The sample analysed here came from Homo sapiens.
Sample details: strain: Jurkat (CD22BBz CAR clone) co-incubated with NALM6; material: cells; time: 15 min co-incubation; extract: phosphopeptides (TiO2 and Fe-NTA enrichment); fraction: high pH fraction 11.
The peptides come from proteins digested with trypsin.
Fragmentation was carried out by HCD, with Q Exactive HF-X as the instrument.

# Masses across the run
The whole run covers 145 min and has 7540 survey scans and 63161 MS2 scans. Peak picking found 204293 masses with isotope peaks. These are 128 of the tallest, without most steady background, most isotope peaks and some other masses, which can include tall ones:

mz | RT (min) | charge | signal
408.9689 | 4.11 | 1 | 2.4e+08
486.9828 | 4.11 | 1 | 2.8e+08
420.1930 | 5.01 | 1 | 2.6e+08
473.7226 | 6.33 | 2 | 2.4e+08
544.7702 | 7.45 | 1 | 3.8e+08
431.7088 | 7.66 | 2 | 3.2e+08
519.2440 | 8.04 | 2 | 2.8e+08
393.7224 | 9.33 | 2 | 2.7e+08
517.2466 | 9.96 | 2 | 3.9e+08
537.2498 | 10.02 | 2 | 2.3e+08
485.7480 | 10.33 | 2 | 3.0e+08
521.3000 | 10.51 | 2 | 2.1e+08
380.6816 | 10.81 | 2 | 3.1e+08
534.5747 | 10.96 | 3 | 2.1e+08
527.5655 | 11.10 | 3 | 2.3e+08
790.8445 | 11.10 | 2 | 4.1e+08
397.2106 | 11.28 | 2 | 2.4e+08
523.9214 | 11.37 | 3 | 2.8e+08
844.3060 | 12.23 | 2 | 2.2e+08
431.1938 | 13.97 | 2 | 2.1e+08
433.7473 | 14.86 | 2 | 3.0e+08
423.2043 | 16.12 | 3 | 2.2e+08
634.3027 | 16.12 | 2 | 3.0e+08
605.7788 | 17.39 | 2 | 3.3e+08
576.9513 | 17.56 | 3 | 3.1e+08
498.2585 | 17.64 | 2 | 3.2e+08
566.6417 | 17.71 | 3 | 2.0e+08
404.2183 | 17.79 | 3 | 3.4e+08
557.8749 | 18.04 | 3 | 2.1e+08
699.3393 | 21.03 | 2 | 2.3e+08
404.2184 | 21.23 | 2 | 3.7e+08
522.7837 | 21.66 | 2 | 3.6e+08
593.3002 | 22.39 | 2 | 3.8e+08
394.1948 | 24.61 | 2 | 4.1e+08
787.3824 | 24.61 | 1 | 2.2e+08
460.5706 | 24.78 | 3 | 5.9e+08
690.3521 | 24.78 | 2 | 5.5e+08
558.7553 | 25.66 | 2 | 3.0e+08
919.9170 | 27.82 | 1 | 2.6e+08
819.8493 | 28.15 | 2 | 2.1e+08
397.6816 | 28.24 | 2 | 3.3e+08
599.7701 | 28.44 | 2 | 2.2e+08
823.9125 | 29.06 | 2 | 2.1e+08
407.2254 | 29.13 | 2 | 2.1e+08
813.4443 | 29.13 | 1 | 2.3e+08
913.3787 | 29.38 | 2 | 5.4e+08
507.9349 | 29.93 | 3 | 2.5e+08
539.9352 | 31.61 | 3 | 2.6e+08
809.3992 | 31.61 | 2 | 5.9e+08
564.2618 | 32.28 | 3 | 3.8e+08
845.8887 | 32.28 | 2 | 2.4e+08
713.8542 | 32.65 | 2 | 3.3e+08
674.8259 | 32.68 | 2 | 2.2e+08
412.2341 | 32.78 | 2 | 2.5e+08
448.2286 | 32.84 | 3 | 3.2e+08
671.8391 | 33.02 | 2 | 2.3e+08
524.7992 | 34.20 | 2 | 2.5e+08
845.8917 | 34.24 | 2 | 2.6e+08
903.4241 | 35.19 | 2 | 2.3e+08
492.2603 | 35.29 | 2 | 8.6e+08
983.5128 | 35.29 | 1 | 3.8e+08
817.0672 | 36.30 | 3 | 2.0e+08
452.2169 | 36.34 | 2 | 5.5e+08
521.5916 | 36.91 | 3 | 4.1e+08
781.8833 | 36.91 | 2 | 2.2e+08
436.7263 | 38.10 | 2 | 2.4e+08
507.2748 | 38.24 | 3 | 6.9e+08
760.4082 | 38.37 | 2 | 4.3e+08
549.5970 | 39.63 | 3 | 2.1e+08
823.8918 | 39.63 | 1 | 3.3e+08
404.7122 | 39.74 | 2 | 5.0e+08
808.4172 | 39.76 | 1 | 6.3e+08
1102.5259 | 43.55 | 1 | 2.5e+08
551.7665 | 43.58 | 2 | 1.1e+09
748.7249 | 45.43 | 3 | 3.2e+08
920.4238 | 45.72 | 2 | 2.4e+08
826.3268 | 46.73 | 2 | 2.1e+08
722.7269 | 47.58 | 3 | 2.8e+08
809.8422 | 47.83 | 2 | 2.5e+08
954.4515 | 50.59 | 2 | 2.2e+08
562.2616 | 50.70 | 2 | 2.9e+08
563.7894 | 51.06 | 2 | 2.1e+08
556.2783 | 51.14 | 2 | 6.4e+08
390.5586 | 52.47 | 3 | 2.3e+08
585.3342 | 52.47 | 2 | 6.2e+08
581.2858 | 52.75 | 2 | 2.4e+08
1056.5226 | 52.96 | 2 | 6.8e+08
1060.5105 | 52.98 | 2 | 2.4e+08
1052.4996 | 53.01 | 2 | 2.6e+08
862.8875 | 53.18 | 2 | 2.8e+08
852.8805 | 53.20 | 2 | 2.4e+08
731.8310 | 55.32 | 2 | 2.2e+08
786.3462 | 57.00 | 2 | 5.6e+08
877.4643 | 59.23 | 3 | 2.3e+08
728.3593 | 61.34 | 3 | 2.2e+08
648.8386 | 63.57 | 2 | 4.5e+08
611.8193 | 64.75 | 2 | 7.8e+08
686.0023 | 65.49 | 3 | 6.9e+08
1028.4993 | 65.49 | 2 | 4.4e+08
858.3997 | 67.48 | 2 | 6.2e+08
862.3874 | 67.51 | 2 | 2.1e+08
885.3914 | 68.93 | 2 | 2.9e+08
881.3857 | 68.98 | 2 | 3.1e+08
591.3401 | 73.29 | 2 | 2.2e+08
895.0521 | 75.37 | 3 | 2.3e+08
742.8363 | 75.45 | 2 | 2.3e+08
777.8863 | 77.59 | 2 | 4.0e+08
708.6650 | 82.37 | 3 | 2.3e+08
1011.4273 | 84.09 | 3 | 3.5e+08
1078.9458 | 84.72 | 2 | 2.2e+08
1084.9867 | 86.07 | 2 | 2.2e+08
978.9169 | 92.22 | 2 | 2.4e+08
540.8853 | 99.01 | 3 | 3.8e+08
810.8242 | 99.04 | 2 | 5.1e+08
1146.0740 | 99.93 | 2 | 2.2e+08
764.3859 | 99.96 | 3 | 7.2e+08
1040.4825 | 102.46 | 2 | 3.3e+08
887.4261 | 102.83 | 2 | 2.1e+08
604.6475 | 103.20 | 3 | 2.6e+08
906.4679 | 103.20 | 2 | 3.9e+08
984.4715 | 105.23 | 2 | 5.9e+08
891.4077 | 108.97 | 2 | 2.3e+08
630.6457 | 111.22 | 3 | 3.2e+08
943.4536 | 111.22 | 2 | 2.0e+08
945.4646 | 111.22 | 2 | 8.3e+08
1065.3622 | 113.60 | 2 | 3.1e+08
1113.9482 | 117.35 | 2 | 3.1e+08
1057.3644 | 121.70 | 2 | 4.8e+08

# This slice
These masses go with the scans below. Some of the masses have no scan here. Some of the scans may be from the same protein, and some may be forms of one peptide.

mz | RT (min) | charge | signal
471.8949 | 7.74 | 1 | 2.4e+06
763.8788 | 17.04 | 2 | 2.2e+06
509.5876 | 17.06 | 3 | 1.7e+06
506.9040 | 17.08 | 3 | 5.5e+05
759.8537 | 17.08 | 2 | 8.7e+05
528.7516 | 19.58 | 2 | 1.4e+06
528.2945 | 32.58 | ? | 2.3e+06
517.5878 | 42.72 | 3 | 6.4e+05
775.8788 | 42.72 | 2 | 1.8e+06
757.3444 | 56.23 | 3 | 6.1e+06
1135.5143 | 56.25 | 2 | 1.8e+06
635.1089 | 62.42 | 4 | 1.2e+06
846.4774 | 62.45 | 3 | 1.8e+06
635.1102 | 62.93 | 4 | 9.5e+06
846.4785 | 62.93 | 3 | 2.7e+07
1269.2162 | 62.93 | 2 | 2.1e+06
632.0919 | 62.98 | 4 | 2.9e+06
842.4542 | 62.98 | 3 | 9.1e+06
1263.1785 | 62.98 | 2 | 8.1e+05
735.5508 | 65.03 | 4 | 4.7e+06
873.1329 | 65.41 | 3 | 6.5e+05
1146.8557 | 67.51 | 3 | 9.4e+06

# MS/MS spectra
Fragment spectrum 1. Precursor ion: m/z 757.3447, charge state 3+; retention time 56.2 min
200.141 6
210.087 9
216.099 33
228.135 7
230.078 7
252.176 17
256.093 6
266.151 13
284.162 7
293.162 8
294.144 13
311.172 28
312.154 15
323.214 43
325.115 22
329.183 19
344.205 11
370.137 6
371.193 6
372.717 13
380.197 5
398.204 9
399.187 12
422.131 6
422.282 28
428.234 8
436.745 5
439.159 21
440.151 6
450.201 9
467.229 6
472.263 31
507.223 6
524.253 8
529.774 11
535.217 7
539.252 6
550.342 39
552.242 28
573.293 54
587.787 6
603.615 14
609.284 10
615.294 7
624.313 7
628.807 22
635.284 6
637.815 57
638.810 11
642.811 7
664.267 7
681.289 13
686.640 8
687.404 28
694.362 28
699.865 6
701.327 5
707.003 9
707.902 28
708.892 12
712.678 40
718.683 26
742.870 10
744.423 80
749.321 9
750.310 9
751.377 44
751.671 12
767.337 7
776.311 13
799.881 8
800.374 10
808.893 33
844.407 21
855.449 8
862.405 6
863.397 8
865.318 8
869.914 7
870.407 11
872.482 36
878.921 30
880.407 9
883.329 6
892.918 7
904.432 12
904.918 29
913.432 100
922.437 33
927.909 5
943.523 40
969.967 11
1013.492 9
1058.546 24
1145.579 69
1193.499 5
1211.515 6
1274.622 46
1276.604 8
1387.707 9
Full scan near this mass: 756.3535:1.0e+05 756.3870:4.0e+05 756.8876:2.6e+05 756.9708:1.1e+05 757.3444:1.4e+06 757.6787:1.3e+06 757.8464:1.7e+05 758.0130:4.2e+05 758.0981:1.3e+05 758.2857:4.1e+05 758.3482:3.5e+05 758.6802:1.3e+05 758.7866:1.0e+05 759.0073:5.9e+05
Fragment matches:
y2 +AR[+6.0201]: 252.176
y3 +A: 323.214
y4 +V: 422.282
y5 +Q: 550.342
y6 +H: 687.404
y6^2+: 344.205
y7 +G: 744.423
y7^2+: 372.717
y8 +Q: 872.482
y8^2+: 436.745
y9 +A: 943.523
y9^2+: 472.263
y10 +D: 1058.546
y10^2+: 529.774
y11 +S: 1145.579
y11^2+: 573.293
y12 +E: 1274.622
y12^2+: 637.815
y13 +L: 1387.707
y13^2+: 694.362
y14^2+ +N: 751.377
y15^2+ +D: 808.893
y16^2+ +A: 844.407
y17^2+ +S[+79.9663]: 927.909
b2 +QS: 216.099
b3 +L: 329.183
b8: 883.329
y8-NH3: 855.449
y8-NH3^2+: 428.234
y12-H2O^2+: 628.807
y14-NH3^2+: 742.870
y15-H2O^2+: 799.881
y15-NH3^2+: 800.374
y17-H3PO4^2+: 878.921
y18-H3PO4^2+: 922.437
b3-H2O: 311.172
b3-NH3: 312.154
b4-H2O: 398.204
b4-NH3: 399.187
b8-H2O: 865.318
parent-NH3^3+: 751.671
internal-NL-CO: 200.141
internal-NL: 228.135
internal-DN: 230.078
internal-LSS[+79.9663]A: 439.159
Top candidate: QSLSS[+79.9663]ADNLESDAQGHQVAAR[+6.0201] 0.99
Source protein: Brefeldin A-inhibited guanine nucleotide-exchange protein 2 (ARFGEF2, Q9Y6D5)

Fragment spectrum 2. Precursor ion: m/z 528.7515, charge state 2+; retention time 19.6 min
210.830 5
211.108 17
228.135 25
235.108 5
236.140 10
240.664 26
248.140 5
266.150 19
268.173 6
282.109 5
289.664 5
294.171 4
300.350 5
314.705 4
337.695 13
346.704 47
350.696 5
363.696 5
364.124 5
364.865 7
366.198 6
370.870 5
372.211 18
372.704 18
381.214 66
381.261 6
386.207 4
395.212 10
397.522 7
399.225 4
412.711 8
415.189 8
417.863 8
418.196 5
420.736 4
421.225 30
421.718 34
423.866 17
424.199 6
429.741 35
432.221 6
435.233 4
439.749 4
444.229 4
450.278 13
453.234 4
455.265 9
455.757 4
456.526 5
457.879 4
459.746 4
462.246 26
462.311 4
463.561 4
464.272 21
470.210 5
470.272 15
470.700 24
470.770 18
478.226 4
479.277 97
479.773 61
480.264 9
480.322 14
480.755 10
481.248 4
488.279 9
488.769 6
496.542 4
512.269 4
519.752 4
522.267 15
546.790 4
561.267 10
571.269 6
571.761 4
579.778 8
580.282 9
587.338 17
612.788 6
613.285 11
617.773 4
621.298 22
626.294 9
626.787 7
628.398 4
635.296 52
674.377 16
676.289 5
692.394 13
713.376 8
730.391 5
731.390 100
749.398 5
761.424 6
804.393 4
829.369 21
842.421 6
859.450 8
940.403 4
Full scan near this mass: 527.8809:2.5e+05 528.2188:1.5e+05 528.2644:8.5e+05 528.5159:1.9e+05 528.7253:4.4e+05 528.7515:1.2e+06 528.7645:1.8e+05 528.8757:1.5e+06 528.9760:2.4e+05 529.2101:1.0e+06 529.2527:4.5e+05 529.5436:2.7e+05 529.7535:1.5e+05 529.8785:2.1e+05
Fragment matches:
y2 +SR[+6.0201]: 268.173
y3 +L: 381.261
y7: 829.369
y7^2+: 415.189
b2 +VQ: 228.135
y4-H3PO4: 450.278
y5-H3PO4: 587.338
y5-H3PO4^2+: 294.171
y6-H3PO4: 674.377
y7-H3PO4: 731.390
y7-H3PO4^2+: 366.198
y8-H3PO4: 859.450
y8-NH3: 940.403
y8-H2O^2+: 470.210
y8-NH3^2+: 470.700
b2-NH3: 211.108
parent-H2O^2+: 519.752
Top candidate: VQGSHS[+79.9663]LSR[+6.0201] 0.98
Source protein: Tectonin beta-propeller repeat-containing protein 1 (TECPR1, Q7Z6L1)

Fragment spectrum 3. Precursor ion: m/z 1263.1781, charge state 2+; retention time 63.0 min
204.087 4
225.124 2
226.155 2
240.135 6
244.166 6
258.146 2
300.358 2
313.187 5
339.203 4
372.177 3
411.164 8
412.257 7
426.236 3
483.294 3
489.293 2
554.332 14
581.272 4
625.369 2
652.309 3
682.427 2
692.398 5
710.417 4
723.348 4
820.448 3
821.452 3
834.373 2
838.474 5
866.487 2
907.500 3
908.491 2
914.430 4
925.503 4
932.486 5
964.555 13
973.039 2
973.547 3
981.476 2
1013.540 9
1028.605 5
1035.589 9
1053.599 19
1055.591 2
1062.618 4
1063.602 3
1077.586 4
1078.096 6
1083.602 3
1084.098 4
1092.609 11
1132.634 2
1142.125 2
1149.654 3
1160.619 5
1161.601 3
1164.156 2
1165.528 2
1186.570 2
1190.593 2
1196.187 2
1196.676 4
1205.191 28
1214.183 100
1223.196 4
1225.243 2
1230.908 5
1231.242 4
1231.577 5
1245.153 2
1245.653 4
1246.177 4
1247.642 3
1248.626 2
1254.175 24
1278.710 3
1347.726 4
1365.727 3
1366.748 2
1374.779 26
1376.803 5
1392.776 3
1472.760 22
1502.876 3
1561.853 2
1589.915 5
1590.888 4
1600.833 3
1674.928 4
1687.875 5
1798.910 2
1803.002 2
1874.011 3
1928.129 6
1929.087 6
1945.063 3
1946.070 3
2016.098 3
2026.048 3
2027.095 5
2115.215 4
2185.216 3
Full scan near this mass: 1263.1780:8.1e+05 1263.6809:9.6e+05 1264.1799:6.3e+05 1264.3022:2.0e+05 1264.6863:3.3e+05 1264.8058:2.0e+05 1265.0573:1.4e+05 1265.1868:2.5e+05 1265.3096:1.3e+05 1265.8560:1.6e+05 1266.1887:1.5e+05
Fragment matches:
y2 +PK: 244.166
y3 +S[+79.9663]: 411.164
y5 +AV: 581.272
y6 +A: 652.309
y7 +A: 723.348
y11: 1160.619
y12 +S: 1247.642
y14 +PQ: 1472.760
y15 +K: 1600.833
y16 +S: 1687.875
y19 +PIQ: 2026.048
y19^2+: 1013.540
y20^2+ +K: 1077.586
y21^2+ +E: 1142.125
b3 +ELE: 372.177
b6 +KPI: 710.417
b7 +Q: 838.474
b8 +S: 925.503
b9 +K: 1053.599
b11 +PQ: 1278.710
b12 +S: 1365.727
b14 +PV: 1561.853
b15 +I: 1674.928
b16 +Q: 1803.002
b17 +A: 1874.011
b18 +A: 1945.063
b18^2+: 973.039
b19 +A: 2016.098
b20 +V: 2115.215
y2-H2O: 226.155
y3-H3PO4: 313.187
y4-H3PO4: 412.257
y5-H3PO4: 483.294
y6-H3PO4: 554.332
y7-H3PO4: 625.369
y8-NH3: 834.373
y11-H3PO4: 1062.618
y12-H3PO4: 1149.654
y14-H3PO4: 1374.779
y15-H3PO4: 1502.876
y16-H3PO4: 1589.915
y17-NH3: 1798.910
y19-H3PO4: 1928.129
y19-H3PO4^2+: 964.555
y20-H3PO4^2+: 1028.605
y21-H3PO4: 2185.216
b2-H2O: 225.124
b6-H2O: 692.398
b7-H2O: 820.448
b7-NH3: 821.452
b8-H2O: 907.500
b9-H2O: 1035.589
b10-H2O: 1132.634
b12-H2O: 1347.726
b21-H3PO4^2+: 1092.609
parent-H3PO4^2+: 1214.183
parent-H2O^2+: 1254.175
internal-EK-H2O: 240.135
internal-EK: 258.146
internal-PIQ: 339.203
internal-PIQS: 426.236
b18^2+ isotope: 973.547
y20^2+ isotope: 1078.096
b18 isotope: 1946.070
Top candidate: ELEKPIQSKPQSPVIQAAAVS[+79.9663]PK 0.99
Source protein: Brefeldin A-inhibited guanine nucleotide-exchange protein 2 (ARFGEF2, Q9Y6D5)

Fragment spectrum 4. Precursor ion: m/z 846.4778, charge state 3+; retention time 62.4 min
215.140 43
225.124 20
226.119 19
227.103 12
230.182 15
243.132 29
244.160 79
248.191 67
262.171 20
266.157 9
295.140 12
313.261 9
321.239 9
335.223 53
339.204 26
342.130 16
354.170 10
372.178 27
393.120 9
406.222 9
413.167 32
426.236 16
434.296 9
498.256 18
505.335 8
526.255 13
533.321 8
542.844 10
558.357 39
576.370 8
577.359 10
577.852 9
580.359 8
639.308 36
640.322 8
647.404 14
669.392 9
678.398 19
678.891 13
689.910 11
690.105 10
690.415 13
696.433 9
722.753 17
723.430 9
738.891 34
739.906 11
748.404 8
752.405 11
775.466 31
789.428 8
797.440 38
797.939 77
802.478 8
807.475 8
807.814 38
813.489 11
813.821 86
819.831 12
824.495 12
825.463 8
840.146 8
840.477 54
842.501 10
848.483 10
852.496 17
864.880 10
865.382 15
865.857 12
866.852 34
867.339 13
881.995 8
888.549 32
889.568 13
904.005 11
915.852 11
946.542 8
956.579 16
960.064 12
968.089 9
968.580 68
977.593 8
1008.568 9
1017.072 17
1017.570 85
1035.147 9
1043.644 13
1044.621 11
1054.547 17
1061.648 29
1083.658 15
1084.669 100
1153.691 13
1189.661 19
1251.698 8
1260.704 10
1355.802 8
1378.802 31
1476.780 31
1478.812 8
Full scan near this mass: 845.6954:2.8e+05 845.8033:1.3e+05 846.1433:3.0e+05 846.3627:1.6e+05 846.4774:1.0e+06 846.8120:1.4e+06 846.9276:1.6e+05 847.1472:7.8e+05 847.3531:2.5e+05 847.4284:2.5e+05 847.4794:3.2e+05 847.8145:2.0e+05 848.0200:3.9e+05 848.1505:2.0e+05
Fragment matches:
y2 +PK[+4.0251]: 248.191
y3 +S: 335.223
y4 +V: 434.296
y5 +A: 505.335
y6 +A: 576.370
y7 +A: 647.404
y8 +Q: 775.466
y9 +I: 888.549
y11 +PV: 1084.669
y11^2+: 542.844
y14 +PQS[+79.9663]: 1476.780
y14^2+: 738.891
y16^2+ +SK[+4.0251]: 848.483
y19^2+ +PIQ: 1017.570
y20^3+ +K[+4.0251]: 722.753
b2 +EL: 243.132
b3 +E: 372.178
b7: 842.501
b9 +SK[+4.0251]: 1061.648
b15^2+: 881.995
y2-H2O: 230.182
y5-H2O^2+: 244.160
y6-H2O: 558.357
y12-H3PO4: 1153.691
y14-H3PO4: 1378.802
y14-H3PO4^2+: 689.910
y19-H3PO4^2+: 968.580
y19-H2O^2+: 1008.568
b2-H2O: 225.124
b3-H2O: 354.170
b6-H2O: 696.433
b7-H2O: 824.495
b7-NH3: 825.463
b9-H2O: 1043.644
b9-NH3: 1044.621
b12-H3PO4: 1355.802
b12-H3PO4^2+: 678.398
a2: 215.140
parent-H3PO4^3+: 813.821
parent-H2O^3+: 840.477
internal-PQ: 226.119
internal-EK[+4.0251]: 262.171
internal-PIQ: 339.204
internal-PQS[+79.9663]: 393.120
internal-PIQS: 426.236
y14-H3PO4^2+ isotope: 690.415
Top candidate: ELEK[+4.0251]PIQSK[+4.0251]PQS[+79.9663]PVIQAAAVSPK[+4.0251] 0.99
Source protein: Brefeldin A-inhibited guanine nucleotide-exchange protein 2 (ARFGEF2, Q9Y6D5)

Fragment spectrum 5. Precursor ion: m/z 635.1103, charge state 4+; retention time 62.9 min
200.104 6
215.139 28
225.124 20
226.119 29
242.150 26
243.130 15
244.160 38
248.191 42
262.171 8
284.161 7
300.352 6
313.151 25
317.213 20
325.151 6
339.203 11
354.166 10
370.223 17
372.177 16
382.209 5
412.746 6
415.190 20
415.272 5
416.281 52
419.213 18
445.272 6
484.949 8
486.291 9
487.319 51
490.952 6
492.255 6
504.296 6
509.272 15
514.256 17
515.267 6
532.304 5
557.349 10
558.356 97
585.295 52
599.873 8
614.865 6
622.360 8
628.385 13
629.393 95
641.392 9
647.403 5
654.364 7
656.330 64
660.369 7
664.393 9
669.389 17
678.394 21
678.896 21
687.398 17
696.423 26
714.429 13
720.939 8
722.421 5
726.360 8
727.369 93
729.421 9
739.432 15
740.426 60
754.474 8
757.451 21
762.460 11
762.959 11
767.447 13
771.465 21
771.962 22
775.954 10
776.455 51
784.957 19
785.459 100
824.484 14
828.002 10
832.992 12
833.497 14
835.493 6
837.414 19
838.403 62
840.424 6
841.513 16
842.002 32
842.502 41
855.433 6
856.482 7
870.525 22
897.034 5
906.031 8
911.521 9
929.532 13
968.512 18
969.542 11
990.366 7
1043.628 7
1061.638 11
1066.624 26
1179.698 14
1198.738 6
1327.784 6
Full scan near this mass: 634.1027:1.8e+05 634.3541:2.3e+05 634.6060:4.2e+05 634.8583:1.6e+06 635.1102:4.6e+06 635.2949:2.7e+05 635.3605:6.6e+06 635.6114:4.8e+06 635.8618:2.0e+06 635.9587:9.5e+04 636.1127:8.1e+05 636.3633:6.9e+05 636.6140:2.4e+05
Same neutral mass as scan 4, in a different charge state and at about the same time. A modification may sit on another residue here, which would move the fragments between the two sites. Recurring here: scan 4's b3, b9 and y2.
Fragment matches:
y2 +PK[+4.0251]: 248.191
y3 +S[+79.9663]: 415.190
y4 +V: 514.256
y5 +A: 585.295
y6 +A: 656.330
y7 +A: 727.369
y8 +Q: 855.433
y9 +I: 968.512
b3 +ELE: 372.177
b4 +K[+4.0251]: 504.296
b6 +PI: 714.429
b8 +QS: 929.532
b9 +K[+4.0251]: 1061.638
b12^2+ +PQS: 687.398
b13^3+ +P: 490.952
b14^2+ +V: 785.459
b15^2+ +I: 842.002
b16^2+ +Q: 906.031
y3-H3PO4: 317.213
y4-H3PO4: 416.281
y5-H3PO4: 487.319
y5-H3PO4^2+: 244.160
y6-H3PO4: 558.356
y7-H3PO4: 629.393
y8-H3PO4: 757.451
y8-H2O: 837.414
y8-NH3: 838.403
y8-H2O^2+: 419.213
b2-H2O: 225.124
b3-H2O: 354.166
b4-H2O: 486.291
b6-H2O: 696.423
b7-H2O: 824.484
b7-H2O^2+: 412.746
b8-H2O: 911.521
b9-H2O: 1043.628
b12-H2O^2+: 678.394
b14-H2O^2+: 776.455
b15-H2O^2+: 832.992
a2: 215.139
internal-QA: 200.104
internal-PQ: 226.119
internal-IQ: 242.150
internal-EK[+4.0251]: 262.171
internal-SPV: 284.161
internal-PQS: 313.151
internal-PIQ: 339.203
internal-QSK[+4.0251]P: 445.272
internal-PQSPV: 509.272
internal-PQSPVI: 622.360
b12-H2O^2+ isotope: 678.896
b15-H2O^2+ isotope: 833.497
b15^2+ isotope: 842.502
Top candidate: ELEK[+4.0251]PIQSK[+4.0251]PQSPVIQAAAVS[+79.9663]PK[+4.0251] 0.99
Source protein: Brefeldin A-inhibited guanine nucleotide-exchange protein 2 (ARFGEF2, Q9Y6D5)

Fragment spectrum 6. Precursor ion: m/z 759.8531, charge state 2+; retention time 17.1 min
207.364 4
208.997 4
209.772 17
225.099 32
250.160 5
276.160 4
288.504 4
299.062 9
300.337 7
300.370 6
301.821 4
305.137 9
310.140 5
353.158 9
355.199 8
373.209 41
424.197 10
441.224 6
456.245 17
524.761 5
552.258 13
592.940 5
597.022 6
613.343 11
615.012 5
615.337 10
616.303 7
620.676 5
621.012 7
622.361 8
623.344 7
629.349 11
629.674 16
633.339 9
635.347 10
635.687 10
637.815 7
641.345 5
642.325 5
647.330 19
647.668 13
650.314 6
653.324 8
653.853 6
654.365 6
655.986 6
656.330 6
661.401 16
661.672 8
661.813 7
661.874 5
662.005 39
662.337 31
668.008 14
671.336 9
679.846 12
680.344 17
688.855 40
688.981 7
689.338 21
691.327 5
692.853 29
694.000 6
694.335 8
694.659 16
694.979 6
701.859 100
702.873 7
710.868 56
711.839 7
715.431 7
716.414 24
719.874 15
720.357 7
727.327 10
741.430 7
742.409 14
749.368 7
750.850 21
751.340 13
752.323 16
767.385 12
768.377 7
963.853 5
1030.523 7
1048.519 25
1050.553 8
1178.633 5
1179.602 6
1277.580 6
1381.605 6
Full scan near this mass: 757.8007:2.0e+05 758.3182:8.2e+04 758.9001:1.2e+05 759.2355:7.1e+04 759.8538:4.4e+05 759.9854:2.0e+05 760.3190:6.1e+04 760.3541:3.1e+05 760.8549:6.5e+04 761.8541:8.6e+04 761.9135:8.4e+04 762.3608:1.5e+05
Fragment matches:
y2 +EK: 276.160
y3 +P: 373.209
y6 +PTT[+79.9663]: 752.323
y12^2+: 691.327
b2 +HS: 225.099
b3 +Q: 353.158
b4 +A: 424.197
b5 +Q: 552.258
b7 +SK: 767.385
y3-H2O: 355.199
y4-H3PO4: 456.245
y11-NH3: 1277.580
y12-H3PO4^2+: 642.325
b7-H2O: 749.368
b10-H3PO4: 1048.519
b10-H3PO4^2+: 524.761
b12-H3PO4^2+: 637.815
parent-H3PO4^2+: 710.868
parent-H2O^2+: 750.850
parent-NH3^2+: 751.340
Top candidate: HSQAQSKPTT[+79.9663]PEK 0.95
Source protein: Brefeldin A-inhibited guanine nucleotide-exchange protein 2 (ARFGEF2, Q9Y6D5)

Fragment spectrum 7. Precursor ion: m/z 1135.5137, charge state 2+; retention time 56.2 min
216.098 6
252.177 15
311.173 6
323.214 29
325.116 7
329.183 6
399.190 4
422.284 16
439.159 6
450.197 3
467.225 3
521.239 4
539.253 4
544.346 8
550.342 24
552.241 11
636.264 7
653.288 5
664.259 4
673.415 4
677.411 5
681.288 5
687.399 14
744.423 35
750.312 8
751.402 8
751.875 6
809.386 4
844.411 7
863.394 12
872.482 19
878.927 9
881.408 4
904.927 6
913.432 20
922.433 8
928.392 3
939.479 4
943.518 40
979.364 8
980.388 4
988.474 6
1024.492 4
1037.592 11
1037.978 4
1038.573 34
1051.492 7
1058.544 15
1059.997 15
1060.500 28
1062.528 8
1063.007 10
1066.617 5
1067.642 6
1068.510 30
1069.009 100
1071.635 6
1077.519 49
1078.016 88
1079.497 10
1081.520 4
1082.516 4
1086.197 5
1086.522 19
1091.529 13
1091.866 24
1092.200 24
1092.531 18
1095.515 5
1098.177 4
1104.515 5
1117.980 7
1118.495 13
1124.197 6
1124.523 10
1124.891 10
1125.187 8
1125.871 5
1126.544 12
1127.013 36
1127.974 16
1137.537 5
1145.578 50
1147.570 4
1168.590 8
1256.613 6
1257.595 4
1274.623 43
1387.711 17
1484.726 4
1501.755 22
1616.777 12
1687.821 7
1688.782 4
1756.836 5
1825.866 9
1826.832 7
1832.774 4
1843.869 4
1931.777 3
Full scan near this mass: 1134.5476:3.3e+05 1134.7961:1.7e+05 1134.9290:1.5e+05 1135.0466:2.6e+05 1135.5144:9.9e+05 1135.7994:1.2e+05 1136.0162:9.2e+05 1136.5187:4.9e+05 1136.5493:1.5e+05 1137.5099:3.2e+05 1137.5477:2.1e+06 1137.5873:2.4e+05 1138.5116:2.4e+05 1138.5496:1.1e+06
Same neutral mass as scan 1, at another charge and at about the same time. Recurring here: that scan's y7, y8, y9, y10, y11, y12, y13 and y16^2+.
Fragment matches:
y2 +AR[+6.0201]: 252.177
y3 +A: 323.214
y4 +V: 422.284
y5 +Q: 550.342
y6 +H: 687.399
y7 +G: 744.423
y8 +Q: 872.482
y9 +A: 943.518
y10 +D: 1058.544
y11 +S: 1145.578
y12 +E: 1274.623
y13 +L: 1387.711
y14 +N: 1501.755
y15 +D: 1616.777
y16 +A: 1687.821
y16^2+: 844.411
b2 +QS: 216.098
b3 +L: 329.183
y12-H2O: 1256.613
y12-NH3: 1257.595
y14-NH3: 1484.726
y17-H3PO4: 1756.836
y17-H3PO4^2+: 878.927
y18-H3PO4: 1843.869
y18-H3PO4^2+: 922.433
b3-H2O: 311.173
b4-NH3: 399.190
parent-H3PO4^2+: 1086.522
internal-LSS[+79.9663]A: 439.159
Top candidate: QSLSS[+79.9663]ADNLESDAQGHQVAAR[+6.0201] 0.98
Source protein: Brefeldin A-inhibited guanine nucleotide-exchange protein 2 (ARFGEF2, Q9Y6D5)

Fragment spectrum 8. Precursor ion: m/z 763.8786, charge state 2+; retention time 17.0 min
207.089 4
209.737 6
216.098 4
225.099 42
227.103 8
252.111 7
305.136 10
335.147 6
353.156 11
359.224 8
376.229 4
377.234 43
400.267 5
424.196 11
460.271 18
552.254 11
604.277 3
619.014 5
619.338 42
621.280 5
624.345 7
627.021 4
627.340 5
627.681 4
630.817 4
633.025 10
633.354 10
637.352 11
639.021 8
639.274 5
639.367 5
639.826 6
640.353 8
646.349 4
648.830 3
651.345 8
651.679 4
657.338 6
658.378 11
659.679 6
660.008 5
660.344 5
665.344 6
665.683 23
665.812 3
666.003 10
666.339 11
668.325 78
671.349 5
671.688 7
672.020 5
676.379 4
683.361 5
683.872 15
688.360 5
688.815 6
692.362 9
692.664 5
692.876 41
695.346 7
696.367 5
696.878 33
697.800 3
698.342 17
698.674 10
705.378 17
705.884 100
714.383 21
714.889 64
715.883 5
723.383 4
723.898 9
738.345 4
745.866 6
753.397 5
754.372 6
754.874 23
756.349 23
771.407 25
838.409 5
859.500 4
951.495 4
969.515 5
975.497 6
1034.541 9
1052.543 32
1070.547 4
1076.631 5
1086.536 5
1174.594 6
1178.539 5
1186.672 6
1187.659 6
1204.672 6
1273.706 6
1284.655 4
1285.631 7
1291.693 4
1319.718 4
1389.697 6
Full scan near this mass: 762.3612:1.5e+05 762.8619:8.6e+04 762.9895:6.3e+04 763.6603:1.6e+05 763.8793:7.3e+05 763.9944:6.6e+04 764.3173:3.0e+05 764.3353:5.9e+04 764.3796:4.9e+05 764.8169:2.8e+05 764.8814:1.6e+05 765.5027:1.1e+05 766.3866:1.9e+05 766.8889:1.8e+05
Compared with scan 6, this peptide measures about 8.05 Da heavier. Recurring here: that scan's b2, b3, b4 and b5. Moved by the same mass, divided by the ion's charge: scan 6's y12^2+ to 695.346.
Fragment matches:
y3 +PEK[+4.0251]: 377.234
y6 +PTT[+79.9663]: 756.349
y8 +SK[+4.0251]: 975.497
y10 +AQ: 1174.594
y12 +SQ: 1389.697
y12^2+: 695.346
b2 +HS: 225.099
b3 +Q: 353.156
b4 +A: 424.196
b5 +Q: 552.254
b6 +S: 639.274
b7 +K[+4.0251]: 771.407
b9 +PT: 969.515
b12^2+ +T[+79.9663]PE: 688.815
y3-H2O: 359.224
y4-H3PO4: 460.271
y6-H3PO4: 658.378
y6-H2O: 738.345
y9-NH3: 1086.536
y10-H3PO4: 1076.631
y11-H3PO4: 1204.672
y11-H2O: 1284.655
y11-NH3: 1285.631
y12-H3PO4: 1291.693
y12-H3PO4^2+: 646.349
b2-H2O: 207.089
b3-H2O: 335.147
b6-H2O: 621.280
b7-H2O: 753.397
b7-NH3: 754.372
b9-H2O: 951.495
b10-H3PO4: 1052.543
b12-H3PO4^2+: 639.826
parent-H3PO4^2+: 714.889
parent-H2O^2+: 754.874
Top candidate: HSQAQSK[+4.0251]PTT[+79.9663]PEK[+4.0251] 0.99
Source protein: Brefeldin A-inhibited guanine nucleotide-exchange protein 2 (ARFGEF2, Q9Y6D5)

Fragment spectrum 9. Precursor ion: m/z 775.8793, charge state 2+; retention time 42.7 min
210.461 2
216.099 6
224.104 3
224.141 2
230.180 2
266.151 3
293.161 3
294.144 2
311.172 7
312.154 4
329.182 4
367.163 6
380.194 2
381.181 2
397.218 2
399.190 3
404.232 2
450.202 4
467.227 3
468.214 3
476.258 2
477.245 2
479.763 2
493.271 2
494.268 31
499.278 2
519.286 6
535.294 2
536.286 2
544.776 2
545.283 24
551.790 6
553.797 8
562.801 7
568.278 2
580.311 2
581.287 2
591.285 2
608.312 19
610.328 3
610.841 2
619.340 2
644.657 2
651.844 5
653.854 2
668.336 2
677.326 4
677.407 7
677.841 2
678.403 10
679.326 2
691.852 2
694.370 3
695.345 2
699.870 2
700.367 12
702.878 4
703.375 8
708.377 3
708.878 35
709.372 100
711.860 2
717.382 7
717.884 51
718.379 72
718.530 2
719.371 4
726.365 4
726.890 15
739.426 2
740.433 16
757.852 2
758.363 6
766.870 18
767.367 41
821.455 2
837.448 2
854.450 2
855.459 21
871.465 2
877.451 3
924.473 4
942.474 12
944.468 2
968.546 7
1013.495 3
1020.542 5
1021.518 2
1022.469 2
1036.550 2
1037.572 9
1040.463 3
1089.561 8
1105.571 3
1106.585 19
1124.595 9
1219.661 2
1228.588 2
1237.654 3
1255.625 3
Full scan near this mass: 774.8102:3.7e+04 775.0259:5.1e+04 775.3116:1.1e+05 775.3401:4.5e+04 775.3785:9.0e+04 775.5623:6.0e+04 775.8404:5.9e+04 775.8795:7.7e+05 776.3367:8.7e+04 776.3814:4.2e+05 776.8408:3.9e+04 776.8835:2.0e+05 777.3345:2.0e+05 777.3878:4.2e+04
Fragment matches:
y3 +SER[+6.0201]: 397.218
y4 +P: 494.268
y5 +N: 608.312
y6 +K[+4.0251]: 740.433
y7 +D: 855.459
y8 +I: 968.546
y9^2+ +S[+79.9663]: 568.278
y11^2+ +LS: 668.336
y12^2+ +S: 711.860
b2 +QS: 216.099
b3 +L: 329.182
y3-NH3: 380.194
y4-H2O: 476.258
y4-NH3: 477.245
y5-NH3: 591.285
y7-H2O: 837.448
y9-H3PO4: 1037.572
y9-H3PO4^2+: 519.286
y10-H3PO4: 1124.595
y10-H3PO4^2+: 562.801
y11-H3PO4^2+: 619.340
b3-H2O: 311.172
b3-NH3: 312.154
b4-NH3: 399.190
b9-NH3: 1040.463
parent-H3PO4^2+: 726.890
parent-H2O^2+: 766.870
parent-NH3^2+: 767.367
Top candidate: QSLSS[+79.9663]IDK[+4.0251]NPSER[+6.0201] 0.99
Source protein: Brefeldin A-inhibited guanine nucleotide-exchange protein 2 (ARFGEF2, Q9Y6D5)

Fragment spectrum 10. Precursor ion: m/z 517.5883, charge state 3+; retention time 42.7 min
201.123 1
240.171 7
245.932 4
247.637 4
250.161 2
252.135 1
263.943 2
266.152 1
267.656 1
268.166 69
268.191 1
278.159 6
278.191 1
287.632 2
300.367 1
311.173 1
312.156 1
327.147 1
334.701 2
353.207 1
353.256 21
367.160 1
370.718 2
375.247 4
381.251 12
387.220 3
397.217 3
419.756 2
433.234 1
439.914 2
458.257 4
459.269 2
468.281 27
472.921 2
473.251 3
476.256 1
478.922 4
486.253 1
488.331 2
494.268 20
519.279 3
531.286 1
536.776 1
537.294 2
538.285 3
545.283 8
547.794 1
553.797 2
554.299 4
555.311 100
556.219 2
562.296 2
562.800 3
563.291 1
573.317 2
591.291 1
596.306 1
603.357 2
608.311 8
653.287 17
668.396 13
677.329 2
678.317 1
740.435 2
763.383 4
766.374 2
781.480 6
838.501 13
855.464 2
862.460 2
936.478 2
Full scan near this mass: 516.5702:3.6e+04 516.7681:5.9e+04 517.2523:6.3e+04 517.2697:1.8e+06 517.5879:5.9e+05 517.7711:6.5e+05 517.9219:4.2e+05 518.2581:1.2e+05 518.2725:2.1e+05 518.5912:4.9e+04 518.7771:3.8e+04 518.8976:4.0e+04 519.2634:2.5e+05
The same neutral mass as scan 9, at another charge and at about the same time. Shared peaks include that scan's y3, y4, y5, y6 and y7.
Fragment matches:
y3 +SER[+6.0201]: 397.217
y4 +P: 494.268
y4^2+: 247.637
y5 +N: 608.311
y6 +K[+4.0251]: 740.435
y6^2+: 370.718
y7 +D: 855.464
y4-H2O: 476.256
y5-NH3: 591.291
y9-H3PO4^2+: 519.279
y10-H3PO4^2+: 562.800
b3-H2O: 311.173
b3-NH3: 312.156
Top candidate: QSLSS[+79.9663]IDK[+4.0251]NPSER[+6.0201] 0.70; alternatively QSLS[+79.9663]SIDK[+4.0251]NPSER[+6.0201] 0.15
Source protein: Brefeldin A-inhibited guanine nucleotide-exchange protein 2 (ARFGEF2, Q9Y6D5)

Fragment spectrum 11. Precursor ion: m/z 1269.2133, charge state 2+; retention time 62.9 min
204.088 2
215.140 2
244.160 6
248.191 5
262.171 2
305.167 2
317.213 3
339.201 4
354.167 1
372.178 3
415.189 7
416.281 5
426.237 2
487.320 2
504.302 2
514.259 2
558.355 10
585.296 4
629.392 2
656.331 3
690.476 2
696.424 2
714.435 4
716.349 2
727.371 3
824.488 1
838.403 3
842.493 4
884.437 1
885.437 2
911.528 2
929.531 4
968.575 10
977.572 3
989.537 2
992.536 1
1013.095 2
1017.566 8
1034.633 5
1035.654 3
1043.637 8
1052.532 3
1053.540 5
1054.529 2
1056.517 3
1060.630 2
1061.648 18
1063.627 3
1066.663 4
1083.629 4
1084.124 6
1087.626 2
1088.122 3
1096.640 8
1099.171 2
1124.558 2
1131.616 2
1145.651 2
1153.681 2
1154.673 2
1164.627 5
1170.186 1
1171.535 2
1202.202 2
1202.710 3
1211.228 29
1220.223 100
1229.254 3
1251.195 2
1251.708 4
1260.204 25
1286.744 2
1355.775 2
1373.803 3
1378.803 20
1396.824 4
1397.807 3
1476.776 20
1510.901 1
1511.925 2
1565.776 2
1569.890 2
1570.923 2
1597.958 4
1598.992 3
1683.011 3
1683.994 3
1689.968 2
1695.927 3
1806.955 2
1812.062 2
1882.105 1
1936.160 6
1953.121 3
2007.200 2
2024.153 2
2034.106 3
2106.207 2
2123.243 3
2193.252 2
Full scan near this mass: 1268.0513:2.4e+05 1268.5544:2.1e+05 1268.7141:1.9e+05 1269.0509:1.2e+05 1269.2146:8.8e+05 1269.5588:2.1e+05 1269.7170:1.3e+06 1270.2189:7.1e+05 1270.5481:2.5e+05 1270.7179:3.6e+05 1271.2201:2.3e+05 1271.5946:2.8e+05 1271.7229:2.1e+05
Same neutral mass as scan 5, in a different charge state and at about the same time. Shared peaks include that scan's b8, b9, y2, y3, y4, y5, y6 and y7.
Fragment matches:
y2 +PK[+4.0251]: 248.191
y3 +S[+79.9663]: 415.189
y4 +V: 514.259
y5 +A: 585.296
y6 +A: 656.331
y7 +A: 727.371
y11: 1164.627
y14 +PQS: 1476.776
y16 +SK[+4.0251]: 1695.927
y19 +PIQ: 2034.106
y19^2+: 1017.566
y20^2+ +K[+4.0251]: 1083.629
b3 +ELE: 372.178
b4 +K[+4.0251]: 504.302
b6 +PI: 714.435
b7 +Q: 842.493
b8 +S: 929.531
b9 +K[+4.0251]: 1061.648
b11 +PQ: 1286.744
b12 +S: 1373.803
b14 +PV: 1569.890
b15 +I: 1683.011
b17 +QA: 1882.105
b18 +A: 1953.121
b19 +A: 2024.153
b20 +V: 2123.243
y3-H3PO4: 317.213
y4-H3PO4: 416.281
y5-H3PO4: 487.320
y6-H3PO4: 558.355
y7-H3PO4: 629.392
y8-NH3: 838.403
y11-H3PO4: 1066.663
y12-H3PO4: 1153.681
y14-H3PO4: 1378.803
y15-H3PO4: 1510.901
y16-H3PO4: 1597.958
y17-NH3: 1806.955
y19-H3PO4: 1936.160
y19-H3PO4^2+: 968.575
y20-H3PO4^2+: 1034.633
y21-H3PO4^2+: 1099.171
b3-H2O: 354.167
b6-H2O: 696.424
b7-H2O: 824.488
b8-H2O: 911.528
b9-H2O: 1043.637
b12-H2O: 1355.775
b20-NH3: 2106.207
b21-H3PO4^2+: 1096.640
a2: 215.140
parent-H3PO4^2+: 1220.223
parent-H2O^2+: 1260.204
internal-EK[+4.0251]-H2O: 244.160
internal-EK[+4.0251]: 262.171
internal-PIQ: 339.201
internal-PIQS: 426.237
y20^2+ isotope: 1084.124
Top candidate: ELEK[+4.0251]PIQSK[+4.0251]PQSPVIQAAAVS[+79.9663]PK[+4.0251] 0.99
Source protein: Brefeldin A-inhibited guanine nucleotide-exchange protein 2 (ARFGEF2, Q9Y6D5)

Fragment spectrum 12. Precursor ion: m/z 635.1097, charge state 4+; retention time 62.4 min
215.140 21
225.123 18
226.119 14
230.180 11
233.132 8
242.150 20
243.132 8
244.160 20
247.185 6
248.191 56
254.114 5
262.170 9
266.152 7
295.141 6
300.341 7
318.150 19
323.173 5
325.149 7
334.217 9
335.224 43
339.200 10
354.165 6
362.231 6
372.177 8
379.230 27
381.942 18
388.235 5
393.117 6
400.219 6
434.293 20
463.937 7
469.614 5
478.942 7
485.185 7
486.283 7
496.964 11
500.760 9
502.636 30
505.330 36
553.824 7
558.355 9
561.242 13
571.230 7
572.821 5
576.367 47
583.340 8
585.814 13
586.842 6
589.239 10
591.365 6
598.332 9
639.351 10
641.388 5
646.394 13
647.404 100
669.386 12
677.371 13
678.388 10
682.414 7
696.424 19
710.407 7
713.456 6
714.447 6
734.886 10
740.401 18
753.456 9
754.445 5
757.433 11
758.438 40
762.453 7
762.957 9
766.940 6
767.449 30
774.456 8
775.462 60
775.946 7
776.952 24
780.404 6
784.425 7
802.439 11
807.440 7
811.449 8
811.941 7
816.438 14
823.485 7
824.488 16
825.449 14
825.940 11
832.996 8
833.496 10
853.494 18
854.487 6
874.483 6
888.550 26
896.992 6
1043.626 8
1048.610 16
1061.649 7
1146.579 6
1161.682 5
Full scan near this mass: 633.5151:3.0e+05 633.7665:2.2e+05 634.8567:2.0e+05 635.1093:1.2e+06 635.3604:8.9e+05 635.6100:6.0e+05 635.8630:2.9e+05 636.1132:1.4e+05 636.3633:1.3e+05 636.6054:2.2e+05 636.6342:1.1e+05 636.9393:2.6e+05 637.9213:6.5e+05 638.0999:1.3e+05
The same neutral mass as scan 4, in a different charge state and at about the same time. The peaks in common include scan 4's y2, y3, y4, y5, y6, y7, y8 and y9.
Fragment matches:
y2 +PK[+4.0251]: 248.191
y3 +S: 335.224
y4 +V: 434.293
y5 +A: 505.330
y6 +A: 576.367
y7 +A: 647.404
y8 +Q: 775.462
y8^2+: 388.235
y9 +I: 888.550
b2 +EL: 243.132
b3 +E: 372.177
b9: 1061.649
b14^2+: 825.449
y2-H2O: 230.180
y5-H2O^2+: 244.160
y6-H2O: 558.355
y8-NH3: 758.438
y8-H2O^2+: 379.230
b2-H2O: 225.123
b3-H2O: 354.165
b4-H2O: 486.283
b5-H2O: 583.340
b6-H2O: 696.424
b7-H2O: 824.488
b12-H3PO4^2+: 678.388
b14-H2O^2+: 816.438
b15-H3PO4^2+: 832.996
a2: 215.140
internal-PQ: 226.119
internal-IQ: 242.150
internal-EK[+4.0251]: 262.170
internal-PQS[+79.9663]: 393.117
internal-PQS[+79.9663]PV: 589.239
b15-H3PO4^2+ isotope: 833.496
Top candidate: ELEK[+4.0251]PIQSK[+4.0251]PQS[+79.9663]PVIQAAAVSPK[+4.0251] 0.90; alternatively ELEK[+4.0251]PIQS[+79.9663]K[+4.0251]PQSPVIQAAAVSPK[+4.0251] 0.10
Source protein: Brefeldin A-inhibited guanine nucleotide-exchange protein 2 (ARFGEF2, Q9Y6D5)

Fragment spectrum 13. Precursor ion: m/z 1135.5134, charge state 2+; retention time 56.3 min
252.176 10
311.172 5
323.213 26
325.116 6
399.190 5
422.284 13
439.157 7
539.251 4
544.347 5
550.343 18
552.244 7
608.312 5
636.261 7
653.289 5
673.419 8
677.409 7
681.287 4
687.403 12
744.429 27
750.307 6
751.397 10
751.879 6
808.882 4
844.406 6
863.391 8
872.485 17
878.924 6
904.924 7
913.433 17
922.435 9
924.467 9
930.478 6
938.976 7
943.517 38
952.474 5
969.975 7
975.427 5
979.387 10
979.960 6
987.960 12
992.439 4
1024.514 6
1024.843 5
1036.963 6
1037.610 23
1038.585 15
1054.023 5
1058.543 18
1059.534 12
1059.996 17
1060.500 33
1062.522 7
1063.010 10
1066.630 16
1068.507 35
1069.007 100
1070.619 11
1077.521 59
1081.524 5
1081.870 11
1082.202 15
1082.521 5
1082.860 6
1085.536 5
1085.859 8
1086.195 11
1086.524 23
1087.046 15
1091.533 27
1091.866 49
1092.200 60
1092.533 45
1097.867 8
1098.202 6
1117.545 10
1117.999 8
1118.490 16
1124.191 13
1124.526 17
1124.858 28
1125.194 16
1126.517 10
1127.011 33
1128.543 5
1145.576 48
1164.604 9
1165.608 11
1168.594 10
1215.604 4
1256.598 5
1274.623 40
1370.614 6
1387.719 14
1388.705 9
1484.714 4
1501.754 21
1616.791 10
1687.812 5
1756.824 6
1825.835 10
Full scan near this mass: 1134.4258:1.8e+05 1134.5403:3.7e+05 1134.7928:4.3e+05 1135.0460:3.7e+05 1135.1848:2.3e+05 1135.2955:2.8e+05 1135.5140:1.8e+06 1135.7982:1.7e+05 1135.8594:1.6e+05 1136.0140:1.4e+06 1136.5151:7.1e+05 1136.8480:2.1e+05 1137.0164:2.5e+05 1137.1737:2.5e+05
The same neutral mass as scan 1, in a different charge state and at about the same time. The peaks in common include that scan's y8, y9, y10, y11, y12, y13, y15^2+ and y16^2+.
Fragment matches:
y2 +AR[+6.0201]: 252.176
y3 +A: 323.213
y4 +V: 422.284
y5 +Q: 550.343
y6 +H: 687.403
y7 +G: 744.429
y8 +Q: 872.485
y9 +A: 943.517
y10 +D: 1058.543
y11 +S: 1145.576
y12 +E: 1274.623
y13 +L: 1387.719
y14 +N: 1501.754
y15 +D: 1616.791
y15^2+: 808.882
y16 +A: 1687.812
y16^2+: 844.406
y11-NH3: 1128.543
y12-H2O: 1256.598
y14-NH3: 1484.714
y17-H3PO4: 1756.824
y17-H3PO4^2+: 878.924
y18-H3PO4^2+: 922.435
b3-H2O: 311.172
b4-NH3: 399.190
b9-NH3: 979.387
parent-H3PO4^2+: 1086.524
parent-H2O^2+: 1126.517
parent-NH3^2+: 1127.011
internal-LSS[+79.9663]A: 439.157
Top candidate: QSLSS[+79.9663]ADNLESDAQGHQVAAR[+6.0201] 0.95
Source protein: Brefeldin A-inhibited guanine nucleotide-exchange protein 2 (ARFGEF2, Q9Y6D5)

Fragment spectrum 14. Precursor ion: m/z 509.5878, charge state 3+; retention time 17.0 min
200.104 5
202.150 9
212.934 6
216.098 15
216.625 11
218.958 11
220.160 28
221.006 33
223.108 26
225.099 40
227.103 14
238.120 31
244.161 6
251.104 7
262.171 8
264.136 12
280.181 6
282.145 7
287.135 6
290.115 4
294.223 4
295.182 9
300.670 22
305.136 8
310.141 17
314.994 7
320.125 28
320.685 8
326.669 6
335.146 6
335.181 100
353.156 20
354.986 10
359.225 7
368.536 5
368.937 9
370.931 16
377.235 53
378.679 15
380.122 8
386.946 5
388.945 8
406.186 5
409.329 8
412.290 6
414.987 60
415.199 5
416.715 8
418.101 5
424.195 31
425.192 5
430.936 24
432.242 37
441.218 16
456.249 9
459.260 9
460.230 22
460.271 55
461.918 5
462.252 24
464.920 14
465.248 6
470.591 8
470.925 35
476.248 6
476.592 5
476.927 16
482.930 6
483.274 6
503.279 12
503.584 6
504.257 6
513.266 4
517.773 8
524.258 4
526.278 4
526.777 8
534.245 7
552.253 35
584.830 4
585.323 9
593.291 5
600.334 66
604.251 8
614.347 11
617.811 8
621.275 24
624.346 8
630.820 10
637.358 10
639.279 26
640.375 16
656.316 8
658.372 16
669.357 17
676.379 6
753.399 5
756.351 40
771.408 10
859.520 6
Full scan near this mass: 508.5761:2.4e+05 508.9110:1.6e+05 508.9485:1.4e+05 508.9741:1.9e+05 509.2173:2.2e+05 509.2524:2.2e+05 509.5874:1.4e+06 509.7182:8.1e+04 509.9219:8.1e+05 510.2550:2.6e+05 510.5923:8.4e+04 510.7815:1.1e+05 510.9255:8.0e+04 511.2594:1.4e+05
Same neutral mass as scan 8, in a different charge state and at about the same time. Recurring here: that scan's b2, b3, b4, b5, b6, b7, y3 and y6.
Fragment matches:
y2 +EK[+4.0251]: 280.181
y3 +P: 377.235
y6 +PTT[+79.9663]: 756.351
y6^2+: 378.679
b2 +HS: 225.099
b3 +Q: 353.156
b4 +A: 424.195
b5 +Q: 552.253
b6 +S: 639.279
b7 +K[+4.0251]: 771.408
y2-H2O: 262.171
y3-H2O: 359.225
y4-H3PO4: 460.271
y6-H3PO4: 658.372
b3-H2O: 335.146
b4-H2O: 406.186
b5-H2O: 534.245
b6-H2O: 621.275
b7-H2O: 753.399
b9-H2O^2+: 476.248
b10-H3PO4^2+: 526.777
a5: 524.258
parent-H3PO4^3+: 476.927
parent-H2O^3+: 503.584
internal-SQA: 287.135
internal-PTT[+79.9663]: 380.122
Top candidate: HSQAQSK[+4.0251]PTT[+79.9663]PEK[+4.0251] 0.85; alternatively HSQAQSK[+4.0251]PT[+79.9663]TPEK[+4.0251] 0.10
Source protein: Brefeldin A-inhibited guanine nucleotide-exchange protein 2 (ARFGEF2, Q9Y6D5)

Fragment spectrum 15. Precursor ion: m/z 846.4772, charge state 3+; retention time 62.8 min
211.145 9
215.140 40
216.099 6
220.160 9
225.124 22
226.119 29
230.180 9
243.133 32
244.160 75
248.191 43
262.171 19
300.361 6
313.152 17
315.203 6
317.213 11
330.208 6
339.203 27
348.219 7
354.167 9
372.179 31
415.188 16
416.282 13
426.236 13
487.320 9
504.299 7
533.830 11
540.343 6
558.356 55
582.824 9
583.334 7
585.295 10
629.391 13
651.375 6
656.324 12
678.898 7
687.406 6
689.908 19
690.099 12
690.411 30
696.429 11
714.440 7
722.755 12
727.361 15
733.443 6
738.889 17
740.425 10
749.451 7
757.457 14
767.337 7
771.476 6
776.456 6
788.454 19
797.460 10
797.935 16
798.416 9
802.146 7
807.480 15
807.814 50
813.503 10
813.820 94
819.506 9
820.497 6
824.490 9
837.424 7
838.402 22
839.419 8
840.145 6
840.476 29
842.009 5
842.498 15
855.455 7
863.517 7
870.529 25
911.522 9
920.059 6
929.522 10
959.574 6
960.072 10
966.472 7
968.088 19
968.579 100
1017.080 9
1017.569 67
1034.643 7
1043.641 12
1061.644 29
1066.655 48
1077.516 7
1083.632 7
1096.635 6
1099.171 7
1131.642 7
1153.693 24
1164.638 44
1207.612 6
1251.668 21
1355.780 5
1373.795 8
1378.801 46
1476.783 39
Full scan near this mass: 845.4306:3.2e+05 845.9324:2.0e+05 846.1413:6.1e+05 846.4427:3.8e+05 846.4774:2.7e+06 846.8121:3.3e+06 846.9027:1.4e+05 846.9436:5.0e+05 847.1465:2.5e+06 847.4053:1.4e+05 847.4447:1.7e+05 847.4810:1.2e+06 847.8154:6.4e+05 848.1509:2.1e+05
The same neutral mass as scan 12, in a different charge state and at about the same time. A modification may sit on another residue here, which would move the fragments between the two sites. Shared peaks include that scan's b2, b3, b9 and y2.
Fragment matches:
y2 +PK[+4.0251]: 248.191
y3 +S[+79.9663]: 415.188
y5 +AV: 585.295
y6 +A: 656.324
y7 +A: 727.361
y11: 1164.638
y11^2+: 582.824
y12 +S: 1251.668
y14 +PQ: 1476.783
y14^2+: 738.889
y19^2+: 1017.569
y20^2+ +K[+4.0251]: 1083.632
y20^3+: 722.755
b2 +EL: 243.133
b3 +E: 372.179
b4 +K[+4.0251]: 504.299
b6 +PI: 714.440
b7 +Q: 842.498
b8 +S: 929.522
b9 +K[+4.0251]: 1061.644
b12 +PQS: 1373.795
b12^2+: 687.406
b15^2+ +PVI: 842.009
y2-H2O: 230.180
y3-H3PO4: 317.213
y4-H3PO4: 416.282
y5-H3PO4: 487.320
y5-H3PO4^2+: 244.160
y6-H3PO4: 558.356
y7-H3PO4: 629.391
y7-H3PO4^2+: 315.203
y8-H3PO4: 757.457
y8-H2O: 837.424
y8-NH3: 838.402
y9-H3PO4: 870.529
y11-H3PO4: 1066.655
y11-H3PO4^2+: 533.830
y12-H3PO4: 1153.693
y14-H3PO4: 1378.801
y14-H3PO4^2+: 689.908
y17-H3PO4^2+: 863.517
y18-H3PO4^2+: 920.059
y19-H3PO4^2+: 968.579
y20-H3PO4^2+: 1034.643
y21-H3PO4^2+: 1099.171
b2-H2O: 225.124
b3-H2O: 354.167
b5-H2O: 583.334
b6-H2O: 696.429
b7-H2O: 824.490
b8-H2O: 911.522
b9-H2O: 1043.641
b12-H2O: 1355.780
b14-H2O^2+: 776.456
b21-H3PO4^2+: 1096.635
a2: 215.140
parent-H3PO4^3+: 813.820
parent-H2O^3+: 840.476
internal-PI: 211.145
internal-QS: 216.099
internal-SK[+4.0251]: 220.160
internal-PQ: 226.119
internal-EK[+4.0251]: 262.171
internal-PQS: 313.152
internal-QSK[+4.0251]-H2O: 330.208
internal-PIQ: 339.203
internal-QSK[+4.0251]: 348.219
internal-PIQS: 426.236
y14-H3PO4^2+ isotope: 690.411
Top candidate: ELEK[+4.0251]PIQSK[+4.0251]PQSPVIQAAAVS[+79.9663]PK[+4.0251] 0.99
Source protein: Brefeldin A-inhibited guanine nucleotide-exchange protein 2 (ARFGEF2, Q9Y6D5)

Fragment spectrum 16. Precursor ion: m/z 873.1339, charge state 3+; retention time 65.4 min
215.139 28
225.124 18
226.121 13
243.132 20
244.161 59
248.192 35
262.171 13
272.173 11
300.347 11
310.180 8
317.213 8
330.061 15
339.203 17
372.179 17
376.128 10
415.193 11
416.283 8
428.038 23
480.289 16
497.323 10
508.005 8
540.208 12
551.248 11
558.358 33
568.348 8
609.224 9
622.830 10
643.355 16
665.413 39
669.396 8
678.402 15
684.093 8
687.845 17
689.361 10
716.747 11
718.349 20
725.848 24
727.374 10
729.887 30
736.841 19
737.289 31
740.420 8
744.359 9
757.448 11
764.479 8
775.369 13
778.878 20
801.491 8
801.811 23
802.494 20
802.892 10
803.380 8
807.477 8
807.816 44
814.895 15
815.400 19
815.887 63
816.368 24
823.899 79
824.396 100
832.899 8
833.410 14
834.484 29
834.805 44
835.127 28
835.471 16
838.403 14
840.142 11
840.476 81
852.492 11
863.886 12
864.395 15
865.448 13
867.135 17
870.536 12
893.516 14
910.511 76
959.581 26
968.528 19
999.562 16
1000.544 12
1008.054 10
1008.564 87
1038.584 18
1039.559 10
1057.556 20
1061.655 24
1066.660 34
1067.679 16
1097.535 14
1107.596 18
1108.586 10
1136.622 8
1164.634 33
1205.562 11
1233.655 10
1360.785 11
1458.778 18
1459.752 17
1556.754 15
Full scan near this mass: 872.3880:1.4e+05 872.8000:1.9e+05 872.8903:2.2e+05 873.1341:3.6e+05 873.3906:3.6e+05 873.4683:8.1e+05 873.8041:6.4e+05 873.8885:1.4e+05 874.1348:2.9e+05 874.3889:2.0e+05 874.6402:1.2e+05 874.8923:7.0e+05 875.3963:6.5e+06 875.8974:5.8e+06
Against scan 5, the neutral mass is about 79.97 Da heavier. The peaks in common include scan 5's b3, b9, y2, y3, y7 and y9.
Fragment matches:
y2 +PK[+4.0251]: 248.192
y3 +S[+79.9663]: 415.193
y7: 727.374
y9 +IQ: 968.528
y11 +PV: 1164.634
y14 +PQS[+79.9663]: 1556.754
y14^2+: 778.878
y19^2+: 1057.556
b2 +EL: 243.132
b3 +E: 372.179
b9: 1061.655
y3-H3PO4: 317.213
y4-H3PO4: 416.283
y5-H3PO4^2+: 244.161
y6-H3PO4: 558.358
y8-H3PO4: 757.448
y8-NH3: 838.403
y9-H3PO4: 870.536
y11-H3PO4: 1066.660
y12-H3PO4: 1233.655
y14-H3PO4: 1458.778
y14-H3PO4^2+: 729.887
y19-H3PO4^2+: 1008.564
b2-H2O: 225.124
b12-H3PO4^2+: 678.402
b18-H2O^2+: 1008.054
b21-H3PO4^2+: 1136.622
a2: 215.139
parent-H3PO4^3+: 840.476
parent-H2O^3+: 867.135
internal-PIQ: 339.203
Top candidate: ELEK[+4.0251]PIQSK[+4.0251]PQS[+79.9663]PVIQAAAVS[+79.9663]PK[+4.0251] 0.99
Source protein: Brefeldin A-inhibited guanine nucleotide-exchange protein 2 (ARFGEF2, Q9Y6D5)

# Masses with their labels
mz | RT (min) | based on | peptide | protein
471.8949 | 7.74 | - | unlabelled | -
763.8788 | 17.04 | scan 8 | HSQAQSK[+4.0251]PTT[+79.9663]PEK[+4.0251] | ARFGEF2
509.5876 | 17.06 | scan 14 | HSQAQSK[+4.0251]PTT[+79.9663]PEK[+4.0251] (site uncertain) | ARFGEF2
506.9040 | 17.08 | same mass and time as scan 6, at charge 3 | HSQAQSKPTT[+79.9663]PEK | ARFGEF2
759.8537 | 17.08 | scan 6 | HSQAQSKPTT[+79.9663]PEK | ARFGEF2
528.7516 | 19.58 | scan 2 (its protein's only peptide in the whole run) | VQGSHS[+79.9663]LSR[+6.0201] | TECPR1 (rests on one peptide)
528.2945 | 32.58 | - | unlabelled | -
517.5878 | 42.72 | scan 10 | QSLSS[+79.9663]IDK[+4.0251]NPSER[+6.0201] (site uncertain) | ARFGEF2
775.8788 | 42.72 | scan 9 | QSLSS[+79.9663]IDK[+4.0251]NPSER[+6.0201] | ARFGEF2
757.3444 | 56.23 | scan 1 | QSLSS[+79.9663]ADNLESDAQGHQVAAR[+6.0201] | ARFGEF2
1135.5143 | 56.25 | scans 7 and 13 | QSLSS[+79.9663]ADNLESDAQGHQVAAR[+6.0201] | ARFGEF2
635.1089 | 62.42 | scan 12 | ELEK[+4.0251]PIQSK[+4.0251]PQS[+79.9663]PVIQAAAVSPK[+4.0251] (site uncertain) | ARFGEF2
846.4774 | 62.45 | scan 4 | ELEK[+4.0251]PIQSK[+4.0251]PQS[+79.9663]PVIQAAAVSPK[+4.0251] | ARFGEF2
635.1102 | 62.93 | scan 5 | ELEK[+4.0251]PIQSK[+4.0251]PQSPVIQAAAVS[+79.9663]PK[+4.0251] | ARFGEF2
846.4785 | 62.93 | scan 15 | ELEK[+4.0251]PIQSK[+4.0251]PQSPVIQAAAVS[+79.9663]PK[+4.0251] | ARFGEF2
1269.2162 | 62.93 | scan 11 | ELEK[+4.0251]PIQSK[+4.0251]PQSPVIQAAAVS[+79.9663]PK[+4.0251] | ARFGEF2
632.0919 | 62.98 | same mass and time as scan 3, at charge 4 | ELEKPIQSKPQSPVIQAAAVS[+79.9663]PK | ARFGEF2
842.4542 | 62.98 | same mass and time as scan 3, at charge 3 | ELEKPIQSKPQSPVIQAAAVS[+79.9663]PK | ARFGEF2
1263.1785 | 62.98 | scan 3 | ELEKPIQSKPQSPVIQAAAVS[+79.9663]PK | ARFGEF2
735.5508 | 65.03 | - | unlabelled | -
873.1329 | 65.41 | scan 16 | ELEK[+4.0251]PIQSK[+4.0251]PQS[+79.9663]PVIQAAAVS[+79.9663]PK[+4.0251] | ARFGEF2
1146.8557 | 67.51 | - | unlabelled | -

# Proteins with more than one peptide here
- Scans 1, 3, 4, 5, 6, 7, 8, 9, 10, 11, 12, 13, 14, 15 and 16: 4 peptides of Brefeldin A-inhibited guanine nucleotide-exchange protein 2 (ARFGEF2, Q9Y6D5). These scans cover residues 207-229, 235-247, 345-365 and 1510-1522 of its 1785 residues.